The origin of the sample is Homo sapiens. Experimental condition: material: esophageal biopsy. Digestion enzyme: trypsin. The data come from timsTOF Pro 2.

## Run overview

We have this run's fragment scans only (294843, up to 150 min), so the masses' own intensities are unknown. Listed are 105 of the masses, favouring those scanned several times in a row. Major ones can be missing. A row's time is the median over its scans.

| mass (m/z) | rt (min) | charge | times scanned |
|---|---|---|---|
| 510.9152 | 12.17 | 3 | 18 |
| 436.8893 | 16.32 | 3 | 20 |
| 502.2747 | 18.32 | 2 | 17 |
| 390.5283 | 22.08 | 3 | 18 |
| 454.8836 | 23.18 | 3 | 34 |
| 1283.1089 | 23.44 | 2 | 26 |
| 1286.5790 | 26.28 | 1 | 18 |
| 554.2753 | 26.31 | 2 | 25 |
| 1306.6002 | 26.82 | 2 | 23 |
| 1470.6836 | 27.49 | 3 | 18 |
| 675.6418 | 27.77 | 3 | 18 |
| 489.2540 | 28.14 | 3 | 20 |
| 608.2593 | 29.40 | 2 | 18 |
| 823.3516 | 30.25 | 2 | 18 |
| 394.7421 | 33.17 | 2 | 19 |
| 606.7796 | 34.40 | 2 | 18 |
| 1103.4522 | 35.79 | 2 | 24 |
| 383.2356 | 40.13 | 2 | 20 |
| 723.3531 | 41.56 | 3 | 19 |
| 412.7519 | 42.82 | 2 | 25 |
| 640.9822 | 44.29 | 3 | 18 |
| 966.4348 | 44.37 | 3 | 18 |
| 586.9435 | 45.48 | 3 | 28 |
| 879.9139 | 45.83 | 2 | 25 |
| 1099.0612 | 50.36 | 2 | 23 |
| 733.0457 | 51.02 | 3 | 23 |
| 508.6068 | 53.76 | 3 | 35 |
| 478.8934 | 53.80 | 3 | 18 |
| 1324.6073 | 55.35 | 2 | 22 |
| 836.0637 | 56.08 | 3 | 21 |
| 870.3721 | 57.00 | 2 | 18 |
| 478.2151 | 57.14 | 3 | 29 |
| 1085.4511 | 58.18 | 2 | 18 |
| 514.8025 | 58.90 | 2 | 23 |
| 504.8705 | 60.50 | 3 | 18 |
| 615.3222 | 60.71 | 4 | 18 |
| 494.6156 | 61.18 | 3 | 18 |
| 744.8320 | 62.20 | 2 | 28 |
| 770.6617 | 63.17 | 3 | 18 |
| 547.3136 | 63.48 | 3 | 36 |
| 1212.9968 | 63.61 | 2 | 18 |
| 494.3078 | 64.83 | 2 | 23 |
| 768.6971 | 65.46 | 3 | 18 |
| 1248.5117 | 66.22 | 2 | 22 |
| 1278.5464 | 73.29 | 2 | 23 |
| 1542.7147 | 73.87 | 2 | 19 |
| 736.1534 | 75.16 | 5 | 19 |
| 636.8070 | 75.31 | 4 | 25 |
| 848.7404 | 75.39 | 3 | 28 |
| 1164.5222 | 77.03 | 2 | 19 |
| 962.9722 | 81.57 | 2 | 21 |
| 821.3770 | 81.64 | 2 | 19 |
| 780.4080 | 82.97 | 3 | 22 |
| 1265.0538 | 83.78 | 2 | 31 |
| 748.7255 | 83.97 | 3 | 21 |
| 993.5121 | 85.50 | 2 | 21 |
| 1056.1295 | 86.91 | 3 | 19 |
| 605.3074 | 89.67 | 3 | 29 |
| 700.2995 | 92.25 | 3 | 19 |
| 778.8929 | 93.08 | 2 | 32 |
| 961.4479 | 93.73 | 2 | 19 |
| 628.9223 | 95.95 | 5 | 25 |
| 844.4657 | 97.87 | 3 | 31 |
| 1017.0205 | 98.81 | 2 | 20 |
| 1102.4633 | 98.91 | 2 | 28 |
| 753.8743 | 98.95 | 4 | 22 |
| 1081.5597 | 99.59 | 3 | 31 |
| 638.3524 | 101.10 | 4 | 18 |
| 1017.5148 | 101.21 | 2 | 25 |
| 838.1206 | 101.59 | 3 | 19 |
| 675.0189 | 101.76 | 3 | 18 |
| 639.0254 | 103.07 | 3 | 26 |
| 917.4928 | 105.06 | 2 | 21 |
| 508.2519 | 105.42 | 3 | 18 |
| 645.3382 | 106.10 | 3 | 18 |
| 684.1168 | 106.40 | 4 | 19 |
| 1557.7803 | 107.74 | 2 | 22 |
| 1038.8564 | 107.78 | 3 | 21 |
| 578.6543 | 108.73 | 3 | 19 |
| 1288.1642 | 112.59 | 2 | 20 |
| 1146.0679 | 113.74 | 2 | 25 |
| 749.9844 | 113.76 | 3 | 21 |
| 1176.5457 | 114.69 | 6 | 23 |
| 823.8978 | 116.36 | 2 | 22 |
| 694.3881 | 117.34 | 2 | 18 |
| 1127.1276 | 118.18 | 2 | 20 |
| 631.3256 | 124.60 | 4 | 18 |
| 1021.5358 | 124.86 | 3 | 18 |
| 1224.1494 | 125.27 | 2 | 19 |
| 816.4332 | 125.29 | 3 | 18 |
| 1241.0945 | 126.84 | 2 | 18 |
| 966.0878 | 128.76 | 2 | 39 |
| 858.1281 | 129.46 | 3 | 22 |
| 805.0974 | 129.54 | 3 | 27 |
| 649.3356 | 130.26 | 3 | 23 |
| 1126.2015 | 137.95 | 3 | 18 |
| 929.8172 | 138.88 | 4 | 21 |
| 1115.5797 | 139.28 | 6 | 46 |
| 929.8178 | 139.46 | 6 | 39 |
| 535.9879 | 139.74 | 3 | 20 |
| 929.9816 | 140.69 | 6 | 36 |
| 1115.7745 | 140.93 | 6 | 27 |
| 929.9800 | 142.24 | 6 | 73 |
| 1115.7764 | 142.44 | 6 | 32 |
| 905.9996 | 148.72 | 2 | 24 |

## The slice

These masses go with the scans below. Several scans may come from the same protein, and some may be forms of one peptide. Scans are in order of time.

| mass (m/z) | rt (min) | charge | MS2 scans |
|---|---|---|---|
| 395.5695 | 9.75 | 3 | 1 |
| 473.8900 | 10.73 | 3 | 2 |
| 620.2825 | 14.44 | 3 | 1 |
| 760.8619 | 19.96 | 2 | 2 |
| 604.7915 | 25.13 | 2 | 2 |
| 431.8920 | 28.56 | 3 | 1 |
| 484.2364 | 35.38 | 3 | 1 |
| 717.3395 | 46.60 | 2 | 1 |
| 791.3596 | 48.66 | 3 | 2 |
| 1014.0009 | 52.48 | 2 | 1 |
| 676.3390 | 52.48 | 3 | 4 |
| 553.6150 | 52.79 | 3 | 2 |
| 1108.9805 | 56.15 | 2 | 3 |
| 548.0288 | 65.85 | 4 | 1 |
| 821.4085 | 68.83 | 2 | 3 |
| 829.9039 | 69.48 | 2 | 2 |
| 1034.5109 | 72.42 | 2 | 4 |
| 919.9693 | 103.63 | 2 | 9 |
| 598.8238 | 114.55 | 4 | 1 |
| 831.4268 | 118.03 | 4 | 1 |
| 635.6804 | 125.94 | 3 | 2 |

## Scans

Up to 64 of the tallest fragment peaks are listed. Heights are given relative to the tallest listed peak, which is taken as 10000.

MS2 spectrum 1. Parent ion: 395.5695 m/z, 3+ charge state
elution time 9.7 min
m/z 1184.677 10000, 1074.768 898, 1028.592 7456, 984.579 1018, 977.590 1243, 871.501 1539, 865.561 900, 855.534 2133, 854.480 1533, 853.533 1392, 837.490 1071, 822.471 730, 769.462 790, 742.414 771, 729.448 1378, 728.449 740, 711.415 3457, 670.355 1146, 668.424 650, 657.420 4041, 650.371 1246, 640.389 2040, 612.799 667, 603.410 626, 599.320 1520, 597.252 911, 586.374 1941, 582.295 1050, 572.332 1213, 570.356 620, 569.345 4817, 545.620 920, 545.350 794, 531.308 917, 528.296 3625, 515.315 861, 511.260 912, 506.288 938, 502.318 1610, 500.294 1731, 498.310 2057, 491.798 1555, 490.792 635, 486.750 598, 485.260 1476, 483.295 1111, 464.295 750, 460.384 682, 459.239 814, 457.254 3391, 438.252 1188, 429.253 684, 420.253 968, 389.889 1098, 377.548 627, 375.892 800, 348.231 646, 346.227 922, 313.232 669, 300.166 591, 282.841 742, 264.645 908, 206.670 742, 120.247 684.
Best hit: RTAQAAAALRR
Assignment confidence: 99%
From: Galactokinase (GALK1, P51570)
Assignments: 586.37 [y5] | 657.42 [y6 +A] | 728.45 [y7 +A] | 1028.59 [y10 +TAQ] | 457.25 [b4] | 528.30 [b5 +A] | 264.65 [b5(2+)] | 599.32 [b6 +A] | 300.17 [b6(2+)] | 670.36 [b7 +A] | 854.48 [b9 +AL] | 498.31 [y4-NH3] | 569.35 [y5-NH3] | 640.39 [y6-NH3] | 711.42 [y7-NH3] | 420.25 [y8-NH3(2+)] | 506.29 [y10-NH3(2+)] | 511.26 [b5-NH3] | 582.30 [b6-NH3] | 429.25 [a4] | 500.29 [a5] | 389.89 [parent-NH3(3+)]

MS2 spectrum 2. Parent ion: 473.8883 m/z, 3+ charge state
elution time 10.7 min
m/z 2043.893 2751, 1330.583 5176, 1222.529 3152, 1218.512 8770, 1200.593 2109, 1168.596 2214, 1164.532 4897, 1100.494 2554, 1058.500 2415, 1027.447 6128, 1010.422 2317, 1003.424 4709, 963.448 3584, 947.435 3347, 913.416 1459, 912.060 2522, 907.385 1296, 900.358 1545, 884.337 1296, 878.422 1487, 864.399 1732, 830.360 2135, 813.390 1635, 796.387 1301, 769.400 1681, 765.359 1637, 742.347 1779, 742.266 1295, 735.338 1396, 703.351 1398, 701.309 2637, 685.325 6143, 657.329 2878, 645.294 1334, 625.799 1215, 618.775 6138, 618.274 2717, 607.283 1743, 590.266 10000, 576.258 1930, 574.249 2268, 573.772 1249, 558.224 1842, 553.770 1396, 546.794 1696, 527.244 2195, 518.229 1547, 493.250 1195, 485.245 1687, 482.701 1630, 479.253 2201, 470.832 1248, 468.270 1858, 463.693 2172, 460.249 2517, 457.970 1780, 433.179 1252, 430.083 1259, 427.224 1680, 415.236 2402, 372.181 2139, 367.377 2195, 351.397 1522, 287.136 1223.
Best hit: AIAHYEQQM[Oxidation]GQK
Assignment confidence: 90%
From: Guanylate-binding protein 2 (GBP2, P32456) (or a close relative)
Assignments: 607.28 [y5] | 735.34 [y6 +Q] | 864.40 [y7 +E] | 1027.45 [y8 +Y] | 1164.53 [y9 +H] | 618.27 [y10(2+) +A] | 685.33 [b6] | 813.39 [b7 +Q] | 590.27 [y5-NH3] | 963.45 [y8-CH4SO] | 1010.42 [y8-NH3] | 574.25 [y9-NH3(2+)] | 1218.51 [y10-NH3] | 657.33 [a6] | 485.25 [internal IAHY] | 558.22 [internal HYEQ]

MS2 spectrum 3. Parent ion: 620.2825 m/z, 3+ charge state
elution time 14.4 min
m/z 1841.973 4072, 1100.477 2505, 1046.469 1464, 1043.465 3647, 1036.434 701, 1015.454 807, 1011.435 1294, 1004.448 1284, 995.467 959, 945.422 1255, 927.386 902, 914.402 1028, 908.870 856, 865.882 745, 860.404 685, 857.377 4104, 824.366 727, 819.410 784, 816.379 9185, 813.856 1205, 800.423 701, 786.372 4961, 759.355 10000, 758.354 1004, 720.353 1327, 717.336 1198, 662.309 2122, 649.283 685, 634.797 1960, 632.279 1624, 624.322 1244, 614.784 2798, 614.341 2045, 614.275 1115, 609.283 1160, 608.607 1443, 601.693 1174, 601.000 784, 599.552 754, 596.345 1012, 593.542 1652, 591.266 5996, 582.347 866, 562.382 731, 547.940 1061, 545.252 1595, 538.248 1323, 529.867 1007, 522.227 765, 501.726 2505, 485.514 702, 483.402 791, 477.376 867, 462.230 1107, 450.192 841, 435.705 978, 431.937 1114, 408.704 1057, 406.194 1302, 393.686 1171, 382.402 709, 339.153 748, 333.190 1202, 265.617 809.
Best hit: KEEASSPGAGEGPAEEGTR
Assignment confidence: 99%
From: Protein FAM83H (FAM83H, Q6ZRV2)
Assignments: 333.19 [y3 +GTR] | 462.23 [y4 +E] | 591.27 [y5 +E] | 662.31 [y6 +A] | 759.36 [y7 +P] | 816.38 [y8 +G] | 408.70 [y8(2+)] | 945.42 [y9 +E] | 501.73 [y10(2+) +G] | 614.28 [y13(2+) +PGA] | 865.88 [y18(2+)] | 545.25 [b5] | 632.28 [b6 +S] | 786.37 [b8 +PG] | 393.69 [b8(2+)] | 1043.47 [b11 +AGE] | 522.23 [b11(2+)] | 1100.48 [b12 +G] | 634.80 [b14(2+) +PA] | 649.28 [y14-NH3(2+)] | 857.38 [y18-NH3(2+)]

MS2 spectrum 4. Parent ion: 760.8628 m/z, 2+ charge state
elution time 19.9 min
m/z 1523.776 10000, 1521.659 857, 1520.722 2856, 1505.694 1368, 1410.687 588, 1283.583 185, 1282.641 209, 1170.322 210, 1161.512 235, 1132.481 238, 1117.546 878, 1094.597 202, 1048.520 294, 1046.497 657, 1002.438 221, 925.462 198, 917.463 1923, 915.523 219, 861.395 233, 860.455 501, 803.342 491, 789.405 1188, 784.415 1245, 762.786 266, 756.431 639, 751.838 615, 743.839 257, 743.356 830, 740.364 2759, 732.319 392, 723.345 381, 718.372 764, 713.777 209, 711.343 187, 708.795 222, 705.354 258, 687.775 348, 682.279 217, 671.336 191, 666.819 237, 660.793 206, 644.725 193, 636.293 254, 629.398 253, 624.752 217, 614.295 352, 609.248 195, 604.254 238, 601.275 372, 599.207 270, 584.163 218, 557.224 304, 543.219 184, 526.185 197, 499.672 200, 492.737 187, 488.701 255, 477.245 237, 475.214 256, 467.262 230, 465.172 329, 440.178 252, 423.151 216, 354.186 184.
Best hit: STSQAEGAAGAAAATEK
Assignment confidence: 99%
From: Protein FAM83H (FAM83H, Q6ZRV2)
Assignments: 718.37 [y8] | 789.41 [y9 +A] | 860.46 [y10 +A] | 917.46 [y11 +G] | 1046.50 [y12 +E] | 1117.55 [y13 +A] | 666.82 [y15(2+) +SQ] | 475.21 [b5] | 604.25 [b6 +E] | 732.32 [b8 +GA] | 803.34 [b9 +A] | 1002.44 [b12 +GAA] | 614.30 [y14-H2O(2+)]

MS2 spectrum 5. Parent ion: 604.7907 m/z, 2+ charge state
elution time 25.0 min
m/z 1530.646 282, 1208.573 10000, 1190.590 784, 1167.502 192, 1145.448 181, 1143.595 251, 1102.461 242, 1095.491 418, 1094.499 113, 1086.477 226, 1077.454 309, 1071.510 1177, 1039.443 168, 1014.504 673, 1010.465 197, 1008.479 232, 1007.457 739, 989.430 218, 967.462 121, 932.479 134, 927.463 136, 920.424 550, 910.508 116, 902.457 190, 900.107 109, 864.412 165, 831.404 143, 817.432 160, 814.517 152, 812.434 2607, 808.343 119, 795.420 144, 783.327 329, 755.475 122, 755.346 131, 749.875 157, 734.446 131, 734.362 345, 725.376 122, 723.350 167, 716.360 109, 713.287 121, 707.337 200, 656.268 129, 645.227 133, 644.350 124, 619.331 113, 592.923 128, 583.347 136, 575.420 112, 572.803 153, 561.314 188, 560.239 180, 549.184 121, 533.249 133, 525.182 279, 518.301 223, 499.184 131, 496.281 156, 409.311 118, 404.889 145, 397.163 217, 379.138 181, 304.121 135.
Best hit: HGSDPAFAPGPR
Assignment confidence: 99%
From: Protein FAM83H (FAM83H, Q6ZRV2)
Assignments: 644.35 [y6] | 812.43 [y8 +PA] | 927.46 [y9 +D] | 1014.50 [y10 +S] | 1071.51 [y11 +G] | 783.33 [b8] | 795.42 [y8-NH3] | 379.14 [b4-H2O] | 755.35 [a8] | 1208.57 [parent]

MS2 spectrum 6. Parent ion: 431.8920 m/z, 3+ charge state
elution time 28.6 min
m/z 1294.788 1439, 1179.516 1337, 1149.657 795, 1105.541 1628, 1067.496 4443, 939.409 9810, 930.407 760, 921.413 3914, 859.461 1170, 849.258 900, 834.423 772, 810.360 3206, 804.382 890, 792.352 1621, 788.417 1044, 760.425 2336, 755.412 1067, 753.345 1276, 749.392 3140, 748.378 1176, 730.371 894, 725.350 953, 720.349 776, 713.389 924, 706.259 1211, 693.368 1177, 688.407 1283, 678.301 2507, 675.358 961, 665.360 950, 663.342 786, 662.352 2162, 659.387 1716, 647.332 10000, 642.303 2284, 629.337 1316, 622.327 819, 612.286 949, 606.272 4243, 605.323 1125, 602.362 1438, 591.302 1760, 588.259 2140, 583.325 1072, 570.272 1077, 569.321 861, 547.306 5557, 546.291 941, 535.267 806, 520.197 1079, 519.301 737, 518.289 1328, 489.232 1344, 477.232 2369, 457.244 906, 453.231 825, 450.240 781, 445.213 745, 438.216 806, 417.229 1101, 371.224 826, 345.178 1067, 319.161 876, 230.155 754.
Best hit: LLKEGFENESK
Assignment confidence: 99%
From: Guanylate-binding protein 2 (GBP2, P32456)
Assignments: 477.23 [y4] | 606.27 [y5 +E] | 753.35 [y6 +F] | 810.36 [y7 +G] | 939.41 [y8 +E] | 1067.50 [y9 +K] | 688.41 [b6] | 345.18 [y3-H2O] | 588.26 [y5-H2O] | 792.35 [y7-H2O] | 921.41 [y8-H2O] | 457.24 [b8-H2O(2+)]

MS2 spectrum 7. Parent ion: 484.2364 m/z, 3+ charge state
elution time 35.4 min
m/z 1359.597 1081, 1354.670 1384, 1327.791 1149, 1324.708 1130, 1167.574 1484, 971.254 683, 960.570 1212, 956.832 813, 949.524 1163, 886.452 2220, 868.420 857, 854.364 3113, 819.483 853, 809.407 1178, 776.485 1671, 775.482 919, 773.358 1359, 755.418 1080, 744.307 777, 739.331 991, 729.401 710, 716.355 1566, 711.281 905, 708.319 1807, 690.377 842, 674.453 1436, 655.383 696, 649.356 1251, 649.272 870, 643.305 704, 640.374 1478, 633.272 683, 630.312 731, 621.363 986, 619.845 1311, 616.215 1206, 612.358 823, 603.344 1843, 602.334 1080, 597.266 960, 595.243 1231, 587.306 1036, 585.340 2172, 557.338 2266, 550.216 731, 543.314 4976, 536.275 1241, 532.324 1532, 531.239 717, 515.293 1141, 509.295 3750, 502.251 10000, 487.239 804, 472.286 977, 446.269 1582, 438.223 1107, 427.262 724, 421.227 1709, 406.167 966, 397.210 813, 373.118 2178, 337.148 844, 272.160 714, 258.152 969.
Best hit: QNM[Oxidation]ENKFPGLEK
Assignment confidence: 90%
From: Inositol polyphosphate 1-phosphatase (INPP1, P49441)
Assignments: 446.27 [y4] | 543.31 [y5 +P] | 272.16 [y5(2+)] | 690.38 [y6 +F] | 373.12 [b3-NH3] | 616.22 [b5-NH3] | 744.31 [b6-NH3]

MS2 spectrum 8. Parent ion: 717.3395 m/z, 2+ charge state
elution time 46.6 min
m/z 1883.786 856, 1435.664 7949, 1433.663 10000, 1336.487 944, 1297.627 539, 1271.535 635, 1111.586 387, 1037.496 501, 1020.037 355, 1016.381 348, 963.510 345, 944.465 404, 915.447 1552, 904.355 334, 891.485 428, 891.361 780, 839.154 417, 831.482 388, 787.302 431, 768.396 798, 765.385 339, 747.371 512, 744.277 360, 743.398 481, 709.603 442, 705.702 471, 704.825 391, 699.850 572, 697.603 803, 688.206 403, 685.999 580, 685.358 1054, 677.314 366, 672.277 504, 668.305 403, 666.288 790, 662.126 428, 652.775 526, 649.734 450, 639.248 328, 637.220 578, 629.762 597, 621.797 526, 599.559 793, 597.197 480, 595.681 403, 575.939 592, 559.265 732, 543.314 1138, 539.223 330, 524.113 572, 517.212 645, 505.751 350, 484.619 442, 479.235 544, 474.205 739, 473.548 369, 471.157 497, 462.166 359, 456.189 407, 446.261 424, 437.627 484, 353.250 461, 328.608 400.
Best hit: [Gln->pyro-Glu]-QNM[Oxidation]ENKFPGLEK
Assignment confidence: 60%
Other possibilities: anything else, 40%
From: Inositol polyphosphate 1-phosphatase (INPP1, P49441), if the peptide is right
Assignments: 446.26 [y4] | 543.31 [y5 +P] | 891.36 [b7]

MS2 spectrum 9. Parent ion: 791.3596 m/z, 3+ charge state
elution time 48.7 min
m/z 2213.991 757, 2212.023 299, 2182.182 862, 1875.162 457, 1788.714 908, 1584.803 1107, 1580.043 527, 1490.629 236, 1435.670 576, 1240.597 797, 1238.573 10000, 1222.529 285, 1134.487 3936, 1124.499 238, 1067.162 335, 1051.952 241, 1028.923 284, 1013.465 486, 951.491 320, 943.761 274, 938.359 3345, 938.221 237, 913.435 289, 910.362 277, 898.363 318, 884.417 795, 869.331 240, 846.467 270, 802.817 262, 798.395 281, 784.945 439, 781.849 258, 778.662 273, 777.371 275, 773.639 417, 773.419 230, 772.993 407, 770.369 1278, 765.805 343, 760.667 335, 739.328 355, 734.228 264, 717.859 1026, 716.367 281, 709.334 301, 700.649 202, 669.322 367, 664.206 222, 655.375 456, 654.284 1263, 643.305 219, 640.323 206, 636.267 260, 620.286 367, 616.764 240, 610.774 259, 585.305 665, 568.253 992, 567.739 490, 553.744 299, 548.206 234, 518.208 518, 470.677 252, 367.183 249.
Best hit: RM[Oxidation]EDEGGFPVPQENGQPESPR
Assignment confidence: 90%
From: Protein FAM83H (FAM83H, Q6ZRV2)
Assignments: 585.31 [y5] | 770.37 [y7 +GQ] | 884.42 [y8 +N] | 1013.47 [y9 +E] | 1238.57 [y11 +PQ] | 669.32 [y12(2+) +V] | 717.86 [y13(2+) +P] | 548.21 [b4] | 938.36 [b8] | 518.21 [b9(2+) +P] | 1134.49 [b10 +V] | 567.74 [b10(2+)] | 1124.50 [y10-NH3] | 610.77 [y11-H2O(2+)] | 709.33 [y13-NH3(2+)] | 910.36 [a8] | 654.28 [internal PQENGQ]

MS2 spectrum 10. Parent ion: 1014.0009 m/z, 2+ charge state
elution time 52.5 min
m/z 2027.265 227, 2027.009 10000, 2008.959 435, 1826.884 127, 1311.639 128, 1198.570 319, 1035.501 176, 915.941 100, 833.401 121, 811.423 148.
Best hit: LSSATANALYSSNLRDDTK
Assignment confidence: 60%
Other possibilities: anything else, 40%
From: Protein FAM83H (FAM83H, Q6ZRV2), if the peptide is right
Assignments: 1035.50 [y9] | 1198.57 [y10 +Y] | 1311.64 [y11 +L] | 1826.88 [y17] | 811.42 [b9-H2O] | 2027.01 [parent]

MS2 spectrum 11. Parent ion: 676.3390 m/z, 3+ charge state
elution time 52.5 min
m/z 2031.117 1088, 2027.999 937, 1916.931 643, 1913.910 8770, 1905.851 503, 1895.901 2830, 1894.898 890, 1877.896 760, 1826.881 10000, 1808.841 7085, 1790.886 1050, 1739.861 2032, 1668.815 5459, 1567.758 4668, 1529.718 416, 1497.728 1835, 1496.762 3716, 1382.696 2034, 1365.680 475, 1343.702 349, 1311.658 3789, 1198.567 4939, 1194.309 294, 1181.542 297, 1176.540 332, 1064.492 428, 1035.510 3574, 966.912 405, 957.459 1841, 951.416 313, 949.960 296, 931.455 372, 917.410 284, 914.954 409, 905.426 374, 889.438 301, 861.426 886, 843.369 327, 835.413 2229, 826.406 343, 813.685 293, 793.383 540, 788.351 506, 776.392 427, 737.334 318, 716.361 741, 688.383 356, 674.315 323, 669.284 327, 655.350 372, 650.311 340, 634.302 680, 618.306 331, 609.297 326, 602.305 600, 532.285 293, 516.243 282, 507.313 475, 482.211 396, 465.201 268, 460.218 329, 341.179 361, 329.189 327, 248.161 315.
Best hit: LSSATANALYSSNLRDDTK
Assignment confidence: 99%
From: Protein FAM83H (FAM83H, Q6ZRV2)
Assignments: 248.16 [y2 +TK] | 861.43 [y7] | 1035.51 [y9 +SS] | 1198.57 [y10 +Y] | 1311.66 [y11 +L] | 1382.70 [y12 +A] | 1496.76 [y13 +N] | 1567.76 [y14 +A] | 1668.82 [y15 +T] | 1739.86 [y16 +A] | 1826.88 [y17 +S] | 1913.91 [y18 +S] | 957.46 [y18(2+)] | 716.36 [b8] | 931.46 [y8-NH3] | 1181.54 [y10-NH3] | 1365.68 [y12-NH3] | 826.41 [y15-NH3(2+)] | 905.43 [y17-NH3(2+)] | 1895.90 [y18-H2O] | 341.18 [b4-H2O]

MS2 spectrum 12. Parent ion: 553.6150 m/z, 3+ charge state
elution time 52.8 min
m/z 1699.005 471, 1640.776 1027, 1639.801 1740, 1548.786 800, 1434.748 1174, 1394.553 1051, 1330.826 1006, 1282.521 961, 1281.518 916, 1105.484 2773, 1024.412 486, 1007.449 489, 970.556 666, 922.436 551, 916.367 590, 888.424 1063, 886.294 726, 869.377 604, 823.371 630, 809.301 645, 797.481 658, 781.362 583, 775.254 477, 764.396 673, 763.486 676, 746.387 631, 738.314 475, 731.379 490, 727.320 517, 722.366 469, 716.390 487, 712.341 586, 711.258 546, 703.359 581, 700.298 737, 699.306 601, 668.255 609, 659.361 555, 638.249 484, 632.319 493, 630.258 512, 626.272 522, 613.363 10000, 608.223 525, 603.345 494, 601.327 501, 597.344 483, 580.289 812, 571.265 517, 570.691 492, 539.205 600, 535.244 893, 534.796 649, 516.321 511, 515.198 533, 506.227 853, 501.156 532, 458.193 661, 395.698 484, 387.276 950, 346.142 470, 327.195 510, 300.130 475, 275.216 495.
Best hit: QAEEEKM[Oxidation]ALPELVR
Assignment confidence: 90%
From: Ubiquitin carboxyl-terminal hydrolase 5 (USP5, P45974)
Assignments: 387.28 [y3 +LVR] | 516.32 [y4 +E] | 613.36 [y5 +P] | 797.48 [y7 +AL] | 601.33 [y10(2+) +EKM[Oxidation]] | 458.19 [b4] | 916.37 [b8-NH3]

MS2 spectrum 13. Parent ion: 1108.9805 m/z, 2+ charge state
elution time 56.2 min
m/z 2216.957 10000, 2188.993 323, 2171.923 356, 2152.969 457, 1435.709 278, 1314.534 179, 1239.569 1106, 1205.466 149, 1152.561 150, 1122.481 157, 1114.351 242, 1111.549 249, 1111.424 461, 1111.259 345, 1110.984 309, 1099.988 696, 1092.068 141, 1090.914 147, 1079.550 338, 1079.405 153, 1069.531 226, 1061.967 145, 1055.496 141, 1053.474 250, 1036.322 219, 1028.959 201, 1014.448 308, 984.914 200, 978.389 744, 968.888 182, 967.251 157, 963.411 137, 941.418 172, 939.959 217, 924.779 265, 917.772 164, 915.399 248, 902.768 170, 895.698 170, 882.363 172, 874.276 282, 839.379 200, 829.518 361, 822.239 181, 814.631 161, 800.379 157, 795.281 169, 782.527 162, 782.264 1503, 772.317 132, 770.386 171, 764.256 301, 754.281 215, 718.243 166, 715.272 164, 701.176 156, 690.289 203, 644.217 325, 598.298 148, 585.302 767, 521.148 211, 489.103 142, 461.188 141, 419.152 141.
Best hit: M[Oxidation]EDEGGFPVPQEN[Deamidated]GQPESPR
Assignment confidence: 75%
Other possibilities: anything else, 25%
From: Protein FAM83H (FAM83H, Q6ZRV2), if the peptide is right
Assignments: 585.30 [y5] | 770.39 [y7 +GQ] | 1014.45 [y9 +EN[Deamidated]] | 1239.57 [y11 +PQ] | 1435.71 [y13 +PV] | 521.15 [b4] | 782.26 [b7 +GGF] | 978.39 [b9 +PV] | 764.26 [b7-H2O] | 1314.53 [b12-H2O] | 1099.99 [parent-H2O(2+)] | 2216.96 [parent]

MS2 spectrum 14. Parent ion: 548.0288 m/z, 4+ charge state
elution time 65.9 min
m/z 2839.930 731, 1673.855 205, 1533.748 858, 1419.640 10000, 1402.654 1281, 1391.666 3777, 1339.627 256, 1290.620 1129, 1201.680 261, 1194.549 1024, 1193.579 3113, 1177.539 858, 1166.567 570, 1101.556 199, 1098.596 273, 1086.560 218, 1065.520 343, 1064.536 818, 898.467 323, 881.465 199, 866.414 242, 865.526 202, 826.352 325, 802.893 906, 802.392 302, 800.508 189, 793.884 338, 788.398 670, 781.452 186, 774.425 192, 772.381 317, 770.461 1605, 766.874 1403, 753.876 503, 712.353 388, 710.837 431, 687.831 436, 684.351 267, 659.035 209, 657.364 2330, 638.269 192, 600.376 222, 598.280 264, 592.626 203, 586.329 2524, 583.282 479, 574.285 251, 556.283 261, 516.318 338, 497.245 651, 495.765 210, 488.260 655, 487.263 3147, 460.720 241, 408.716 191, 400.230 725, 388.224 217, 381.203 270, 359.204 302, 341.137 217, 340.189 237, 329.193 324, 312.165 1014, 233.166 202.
Best hit: RAFREEFGAEPELAVSAPGR
Assignment confidence: 99%
From: Galactokinase (GALK1, P51570)
Assignments: 329.19 [y3 +PGR] | 400.23 [y4 +A] | 487.26 [y5 +S] | 586.33 [y6 +V] | 657.36 [y7 +A] | 770.46 [y8 +L] | 497.25 [b8(2+)] | 1064.54 [b9 +A] | 1193.58 [b10 +E] | 1290.62 [b11 +P] | 1419.64 [b12 +E] | 766.87 [b13(2+) +L] | 802.39 [b14(2+) +A] | 312.17 [y3-NH3] | 772.38 [b6-NH3] | 1402.65 [b12-NH3] | 793.88 [b14-NH3(2+)] | 1391.67 [a12] | 340.19 [internal PEL]

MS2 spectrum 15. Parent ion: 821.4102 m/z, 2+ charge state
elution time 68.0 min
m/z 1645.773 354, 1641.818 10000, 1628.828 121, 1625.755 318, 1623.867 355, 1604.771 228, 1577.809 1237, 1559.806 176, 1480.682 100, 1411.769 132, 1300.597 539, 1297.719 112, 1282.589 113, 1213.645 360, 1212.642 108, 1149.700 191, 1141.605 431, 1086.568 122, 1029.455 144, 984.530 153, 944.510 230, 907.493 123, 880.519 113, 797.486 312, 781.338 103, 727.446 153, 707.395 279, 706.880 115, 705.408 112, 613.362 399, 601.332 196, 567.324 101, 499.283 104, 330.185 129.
Compared with scan 12, the neutral mass is about 17.02 Da lighter. Recurring here: scan 12's y5, y7 and y10(2+).
Best hit: [Gln->pyro-Glu]-QAEEEKM[Oxidation]ALPELVR
Assignment confidence: 90%
From: Ubiquitin carboxyl-terminal hydrolase 5 (USP5, P45974)
Assignments: 613.36 [y5] | 797.49 [y7 +AL] | 944.51 [y8 +M[Oxidation]] | 601.33 [y10(2+) +EK] | 1029.46 [b9] | 499.28 [y4-NH3] | 880.52 [y8-CH4SO] | 781.34 [b7-CH4SO] | 1641.82 [parent]

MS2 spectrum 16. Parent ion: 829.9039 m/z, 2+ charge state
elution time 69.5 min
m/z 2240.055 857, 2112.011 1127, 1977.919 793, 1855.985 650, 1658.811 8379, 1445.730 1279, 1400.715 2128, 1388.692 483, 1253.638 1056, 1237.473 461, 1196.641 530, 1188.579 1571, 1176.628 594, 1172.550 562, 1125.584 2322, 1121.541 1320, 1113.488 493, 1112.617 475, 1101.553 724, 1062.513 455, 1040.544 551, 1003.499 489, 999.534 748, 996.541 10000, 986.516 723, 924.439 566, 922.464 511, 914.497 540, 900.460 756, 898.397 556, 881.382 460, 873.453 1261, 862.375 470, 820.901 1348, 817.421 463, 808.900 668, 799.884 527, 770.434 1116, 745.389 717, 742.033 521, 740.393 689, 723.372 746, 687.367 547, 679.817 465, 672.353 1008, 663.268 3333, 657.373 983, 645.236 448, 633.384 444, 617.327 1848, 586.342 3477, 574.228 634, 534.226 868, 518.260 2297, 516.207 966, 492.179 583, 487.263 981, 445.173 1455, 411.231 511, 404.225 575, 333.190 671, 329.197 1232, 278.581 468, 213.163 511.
Compared with scan 14, this peptide measures about 530.29 Da lighter. Recurring here: scan 14's y3, y5, y6 and y7.
Best hit: EEFGAEPELAVSAPGR
Assignment confidence: 99%
From: Galactokinase (GALK1, P51570)
Assignments: 329.20 [y3 +PGR] | 487.26 [y5 +SA] | 586.34 [y6 +V] | 657.37 [y7 +A] | 996.54 [y10 +PEL] | 1125.58 [y11 +E] | 1196.64 [y12 +A] | 1253.64 [y13 +G] | 1400.72 [y14 +F] | 534.23 [b5] | 663.27 [b6 +E] | 1172.55 [b11] | 445.17 [b4-H2O] | 516.21 [b5-H2O] | 820.90 [parent-H2O(2+)] | 1658.81 [parent]

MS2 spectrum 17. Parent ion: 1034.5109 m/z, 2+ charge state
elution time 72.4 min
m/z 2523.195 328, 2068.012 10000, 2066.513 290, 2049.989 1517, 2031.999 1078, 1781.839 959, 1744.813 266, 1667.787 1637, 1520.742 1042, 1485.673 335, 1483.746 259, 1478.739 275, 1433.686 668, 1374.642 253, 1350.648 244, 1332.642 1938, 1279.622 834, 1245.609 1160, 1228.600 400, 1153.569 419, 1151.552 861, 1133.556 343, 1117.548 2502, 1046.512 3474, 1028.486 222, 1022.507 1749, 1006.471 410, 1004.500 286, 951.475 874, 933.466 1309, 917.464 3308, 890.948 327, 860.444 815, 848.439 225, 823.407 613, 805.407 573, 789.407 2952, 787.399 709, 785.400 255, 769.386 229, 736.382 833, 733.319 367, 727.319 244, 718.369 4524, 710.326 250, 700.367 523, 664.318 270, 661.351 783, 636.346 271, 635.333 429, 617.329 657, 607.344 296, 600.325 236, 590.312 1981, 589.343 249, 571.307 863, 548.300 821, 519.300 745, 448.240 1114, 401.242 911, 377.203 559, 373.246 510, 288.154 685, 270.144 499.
Relative to scan 4, the neutral mass is about 547.30 Da heavier. The peaks in common include scan 4's y8, y9, y10, y11, y12 and y13. Shifted by that mass: that scan's b5 to 1022.51 (b10 here), b6 to 1151.55 (b11 here), b8 to 1279.62 (b13 here), b9 to 1350.65 (b14 here).
Best hit: SSLIFSTSQAEGAAGAAAATEK
Assignment confidence: 99%
From: Protein FAM83H (FAM83H, Q6ZRV2)
Assignments: 377.20 [y3 +TEK] | 448.24 [y4 +A] | 590.31 [y6 +AA] | 661.35 [y7 +A] | 718.37 [y8 +G] | 789.41 [y9 +A] | 860.44 [y10 +A] | 917.46 [y11 +G] | 1046.51 [y12 +E] | 1117.55 [y13 +A] | 1245.61 [y14 +Q] | 1332.64 [y15 +S] | 1433.69 [y16 +T] | 1520.74 [y17 +S] | 1667.79 [y18 +F] | 890.95 [y19(2+) +I] | 288.15 [b3 +SSL] | 401.24 [b4 +I] | 548.30 [b5 +F] | 635.33 [b6 +S] | 736.38 [b7 +T] | 823.41 [b8 +S] | 951.48 [b9 +Q] | 1022.51 [b10 +A] | 1151.55 [b11 +E] | 1279.62 [b13 +GA] | 1350.65 [b14 +A] | 700.37 [y8-H2O] | 1028.49 [y12-H2O] | 1228.60 [y14-NH3] | 270.14 [b3-H2O] | 617.33 [b6-H2O] | 805.41 [b8-H2O] | 933.47 [b9-H2O] | 1004.50 [b10-H2O] | 1133.56 [b11-H2O] | 373.25 [a4] | 607.34 [a6] | 2068.01 [parent]

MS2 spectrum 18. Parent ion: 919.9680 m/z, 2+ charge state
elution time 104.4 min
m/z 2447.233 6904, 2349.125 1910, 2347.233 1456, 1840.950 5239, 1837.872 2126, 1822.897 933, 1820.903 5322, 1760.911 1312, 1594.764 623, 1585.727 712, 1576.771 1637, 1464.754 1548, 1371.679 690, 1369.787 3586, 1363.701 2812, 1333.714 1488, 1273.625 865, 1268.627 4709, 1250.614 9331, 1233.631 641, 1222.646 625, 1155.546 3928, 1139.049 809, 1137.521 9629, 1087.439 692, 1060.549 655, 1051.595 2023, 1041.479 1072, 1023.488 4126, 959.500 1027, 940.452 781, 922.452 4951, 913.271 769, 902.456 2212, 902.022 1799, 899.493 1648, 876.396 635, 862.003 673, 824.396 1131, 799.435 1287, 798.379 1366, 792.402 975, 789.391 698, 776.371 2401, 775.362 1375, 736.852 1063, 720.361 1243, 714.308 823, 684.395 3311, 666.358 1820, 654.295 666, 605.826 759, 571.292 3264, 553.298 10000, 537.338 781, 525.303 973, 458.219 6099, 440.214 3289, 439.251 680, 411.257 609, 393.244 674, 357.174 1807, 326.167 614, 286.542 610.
Best hit: not identified

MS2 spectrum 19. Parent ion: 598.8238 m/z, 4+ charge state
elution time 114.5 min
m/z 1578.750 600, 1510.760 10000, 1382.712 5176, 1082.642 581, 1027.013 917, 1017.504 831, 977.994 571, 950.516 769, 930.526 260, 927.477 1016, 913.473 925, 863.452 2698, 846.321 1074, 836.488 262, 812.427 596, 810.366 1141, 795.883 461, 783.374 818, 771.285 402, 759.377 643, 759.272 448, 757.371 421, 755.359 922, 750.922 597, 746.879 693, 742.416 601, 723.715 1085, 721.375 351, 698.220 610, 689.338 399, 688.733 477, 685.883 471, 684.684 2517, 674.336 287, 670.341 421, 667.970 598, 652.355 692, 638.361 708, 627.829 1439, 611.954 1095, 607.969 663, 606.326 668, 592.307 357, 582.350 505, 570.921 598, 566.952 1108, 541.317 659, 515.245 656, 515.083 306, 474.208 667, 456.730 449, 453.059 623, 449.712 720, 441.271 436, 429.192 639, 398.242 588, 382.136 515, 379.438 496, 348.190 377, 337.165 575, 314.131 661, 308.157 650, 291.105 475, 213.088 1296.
Best hit: VQLPTETLQELLDLHRDSER
Assignment confidence: 90%
From: Guanylate-binding protein 2 (GBP2, P32456) (or a close relative)
Assignments: 456.73 [y7(2+)] | 1382.71 [y11] | 1510.76 [y12 +Q] | 812.43 [y13(2+) +L] | 927.48 [y15(2+) +ET] | 977.99 [y16(2+) +T] | 684.68 [y17(3+) +P] | 746.88 [y12-H2O(2+)] | 1017.50 [y17-H2O(2+)] | 670.34 [internal PTETLQ]

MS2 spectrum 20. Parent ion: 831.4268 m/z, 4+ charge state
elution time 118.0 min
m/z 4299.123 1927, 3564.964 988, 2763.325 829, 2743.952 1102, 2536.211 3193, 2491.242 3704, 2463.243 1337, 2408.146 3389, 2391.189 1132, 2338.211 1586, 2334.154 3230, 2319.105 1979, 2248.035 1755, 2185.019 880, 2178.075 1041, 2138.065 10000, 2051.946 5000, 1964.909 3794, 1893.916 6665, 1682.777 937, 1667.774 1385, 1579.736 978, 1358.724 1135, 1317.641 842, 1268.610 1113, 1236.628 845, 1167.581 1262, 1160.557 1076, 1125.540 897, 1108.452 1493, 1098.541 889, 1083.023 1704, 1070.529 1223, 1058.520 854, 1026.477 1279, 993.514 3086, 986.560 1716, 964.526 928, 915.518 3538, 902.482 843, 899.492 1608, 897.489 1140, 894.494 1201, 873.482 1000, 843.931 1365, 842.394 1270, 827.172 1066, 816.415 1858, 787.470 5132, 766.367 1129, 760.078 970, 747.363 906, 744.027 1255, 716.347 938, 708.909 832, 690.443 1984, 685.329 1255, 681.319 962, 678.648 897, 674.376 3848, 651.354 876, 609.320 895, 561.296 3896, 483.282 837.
Best hit: DSFAQQLHQEAERQPGAASLTAAQLLDTLGR
Assignment confidence: 90%
From: Protein FAM83H (FAM83H, Q6ZRV2)
Assignments: 561.30 [y5] | 674.38 [y6 +L] | 787.47 [y7 +L] | 915.52 [y8 +Q] | 986.56 [y9 +A] | 1964.91 [b18] | 2051.95 [b19 +S] | 1026.48 [b19(2+)] | 1083.02 [b20(2+) +L] | 2408.15 [b23 +TAA] | 2536.21 [b24 +Q] | 1268.61 [b24(2+)] | 2248.04 [b21-H2O] | 2319.11 [b22-H2O] | 1160.56 [b22-NH3(2+)] | 827.17 [parent-NH3(4+)]

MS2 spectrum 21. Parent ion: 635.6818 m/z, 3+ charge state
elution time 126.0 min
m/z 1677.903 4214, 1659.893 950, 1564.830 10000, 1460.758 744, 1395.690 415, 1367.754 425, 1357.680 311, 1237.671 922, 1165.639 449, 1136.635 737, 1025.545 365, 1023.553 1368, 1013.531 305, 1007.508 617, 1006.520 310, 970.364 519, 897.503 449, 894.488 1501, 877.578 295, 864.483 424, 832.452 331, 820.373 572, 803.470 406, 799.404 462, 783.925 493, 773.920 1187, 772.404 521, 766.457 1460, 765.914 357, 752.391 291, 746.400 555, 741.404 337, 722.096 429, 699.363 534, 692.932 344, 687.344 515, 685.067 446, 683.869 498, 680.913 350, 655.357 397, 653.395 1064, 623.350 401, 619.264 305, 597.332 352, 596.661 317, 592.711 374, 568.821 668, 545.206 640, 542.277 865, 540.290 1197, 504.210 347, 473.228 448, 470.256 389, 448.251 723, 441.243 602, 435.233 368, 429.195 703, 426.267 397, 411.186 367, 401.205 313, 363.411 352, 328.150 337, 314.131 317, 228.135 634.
Best hit: VQLPTETLQELLDLHR
Assignment confidence: 99%
From: Guanylate-binding protein 2 (GBP2, P32456) (or a close relative)
Assignments: 540.29 [y4] | 766.46 [y6 +LL] | 448.25 [y7(2+) +E] | 1023.55 [y8 +Q] | 1136.64 [y9 +L] | 568.82 [y9(2+)] | 1237.67 [y10 +T] | 683.87 [y11(2+) +E] | 1564.83 [y13 +PT] | 1677.90 [y14 +L] | 228.14 [b2 +VQ] | 1006.52 [y8-NH3] | 773.92 [y13-H2O(2+)] | 1659.89 [y14-H2O] | 894.49 [y15-H2O(2+)] | 752.39 [b7-NH3] | 864.48 [b8-H2O] | 328.15 [internal PTE] | 429.20 [internal PTET] | 542.28 [internal PTETL]

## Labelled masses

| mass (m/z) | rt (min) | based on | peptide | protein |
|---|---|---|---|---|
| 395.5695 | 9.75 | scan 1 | RTAQAAAALRR | GALK1 |
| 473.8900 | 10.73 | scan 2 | AIAHYEQQM[Oxidation]GQK | GBP2 (or a close relative) |
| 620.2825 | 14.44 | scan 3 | KEEASSPGAGEGPAEEGTR | FAM83H |
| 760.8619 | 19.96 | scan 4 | STSQAEGAAGAAAATEK | FAM83H |
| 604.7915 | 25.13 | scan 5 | HGSDPAFAPGPR | FAM83H |
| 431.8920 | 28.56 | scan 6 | LLKEGFENESK | GBP2 |
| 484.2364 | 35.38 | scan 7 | QNM[Oxidation]ENKFPGLEK | INPP1 |
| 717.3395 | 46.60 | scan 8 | [Gln->pyro-Glu]-QNM[Oxidation]ENKFPGLEK (uncertain) | INPP1, if the peptide is right |
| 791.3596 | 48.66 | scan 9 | RM[Oxidation]EDEGGFPVPQENGQPESPR | FAM83H |
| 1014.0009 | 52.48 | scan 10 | LSSATANALYSSNLRDDTK (uncertain) | FAM83H, if the peptide is right |
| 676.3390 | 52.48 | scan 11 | LSSATANALYSSNLRDDTK | FAM83H |
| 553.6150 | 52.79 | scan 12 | QAEEEKM[Oxidation]ALPELVR | USP5 |
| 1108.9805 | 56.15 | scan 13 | M[Oxidation]EDEGGFPVPQEN[Deamidated]GQPESPR (uncertain) | FAM83H, if the peptide is right |
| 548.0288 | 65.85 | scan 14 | RAFREEFGAEPELAVSAPGR | GALK1 |
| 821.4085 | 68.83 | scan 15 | [Gln->pyro-Glu]-QAEEEKM[Oxidation]ALPELVR | USP5 |
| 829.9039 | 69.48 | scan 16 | EEFGAEPELAVSAPGR | GALK1 |
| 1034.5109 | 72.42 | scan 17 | SSLIFSTSQAEGAAGAAAATEK | FAM83H |
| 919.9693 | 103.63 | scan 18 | not assigned | - |
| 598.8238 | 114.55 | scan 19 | VQLPTETLQELLDLHRDSER | GBP2 (or a close relative) |
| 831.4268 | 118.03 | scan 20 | DSFAQQLHQEAERQPGAASLTAAQLLDTLGR | FAM83H |
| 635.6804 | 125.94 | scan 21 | VQLPTETLQELLDLHR | GBP2 (or a close relative) |

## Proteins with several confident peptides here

- Scans 1, 14 and 16: 3 peptides of Galactokinase (GALK1, P51570). These scans cover residues 18-37 and 287-297 of its 392 residues.
- Scans 2, 6, 19 and 21: 4 peptides of Guanylate-binding protein 2 (GBP2, P32456). These scans cover residues 329-360 and 558-568 of its 591 residues. 3 of the peptides could also come from a close relative.
- Scans 3, 4, 5, 9, 11, 17 and 20: 7 peptides of Protein FAM83H (FAM83H, Q6ZRV2). These scans cover residues 521-532, 684-705, 795-825, 980-1000, 1023-1041 and 1142-1160 of its 1179 residues. Scans 10 and 13 may belong here too.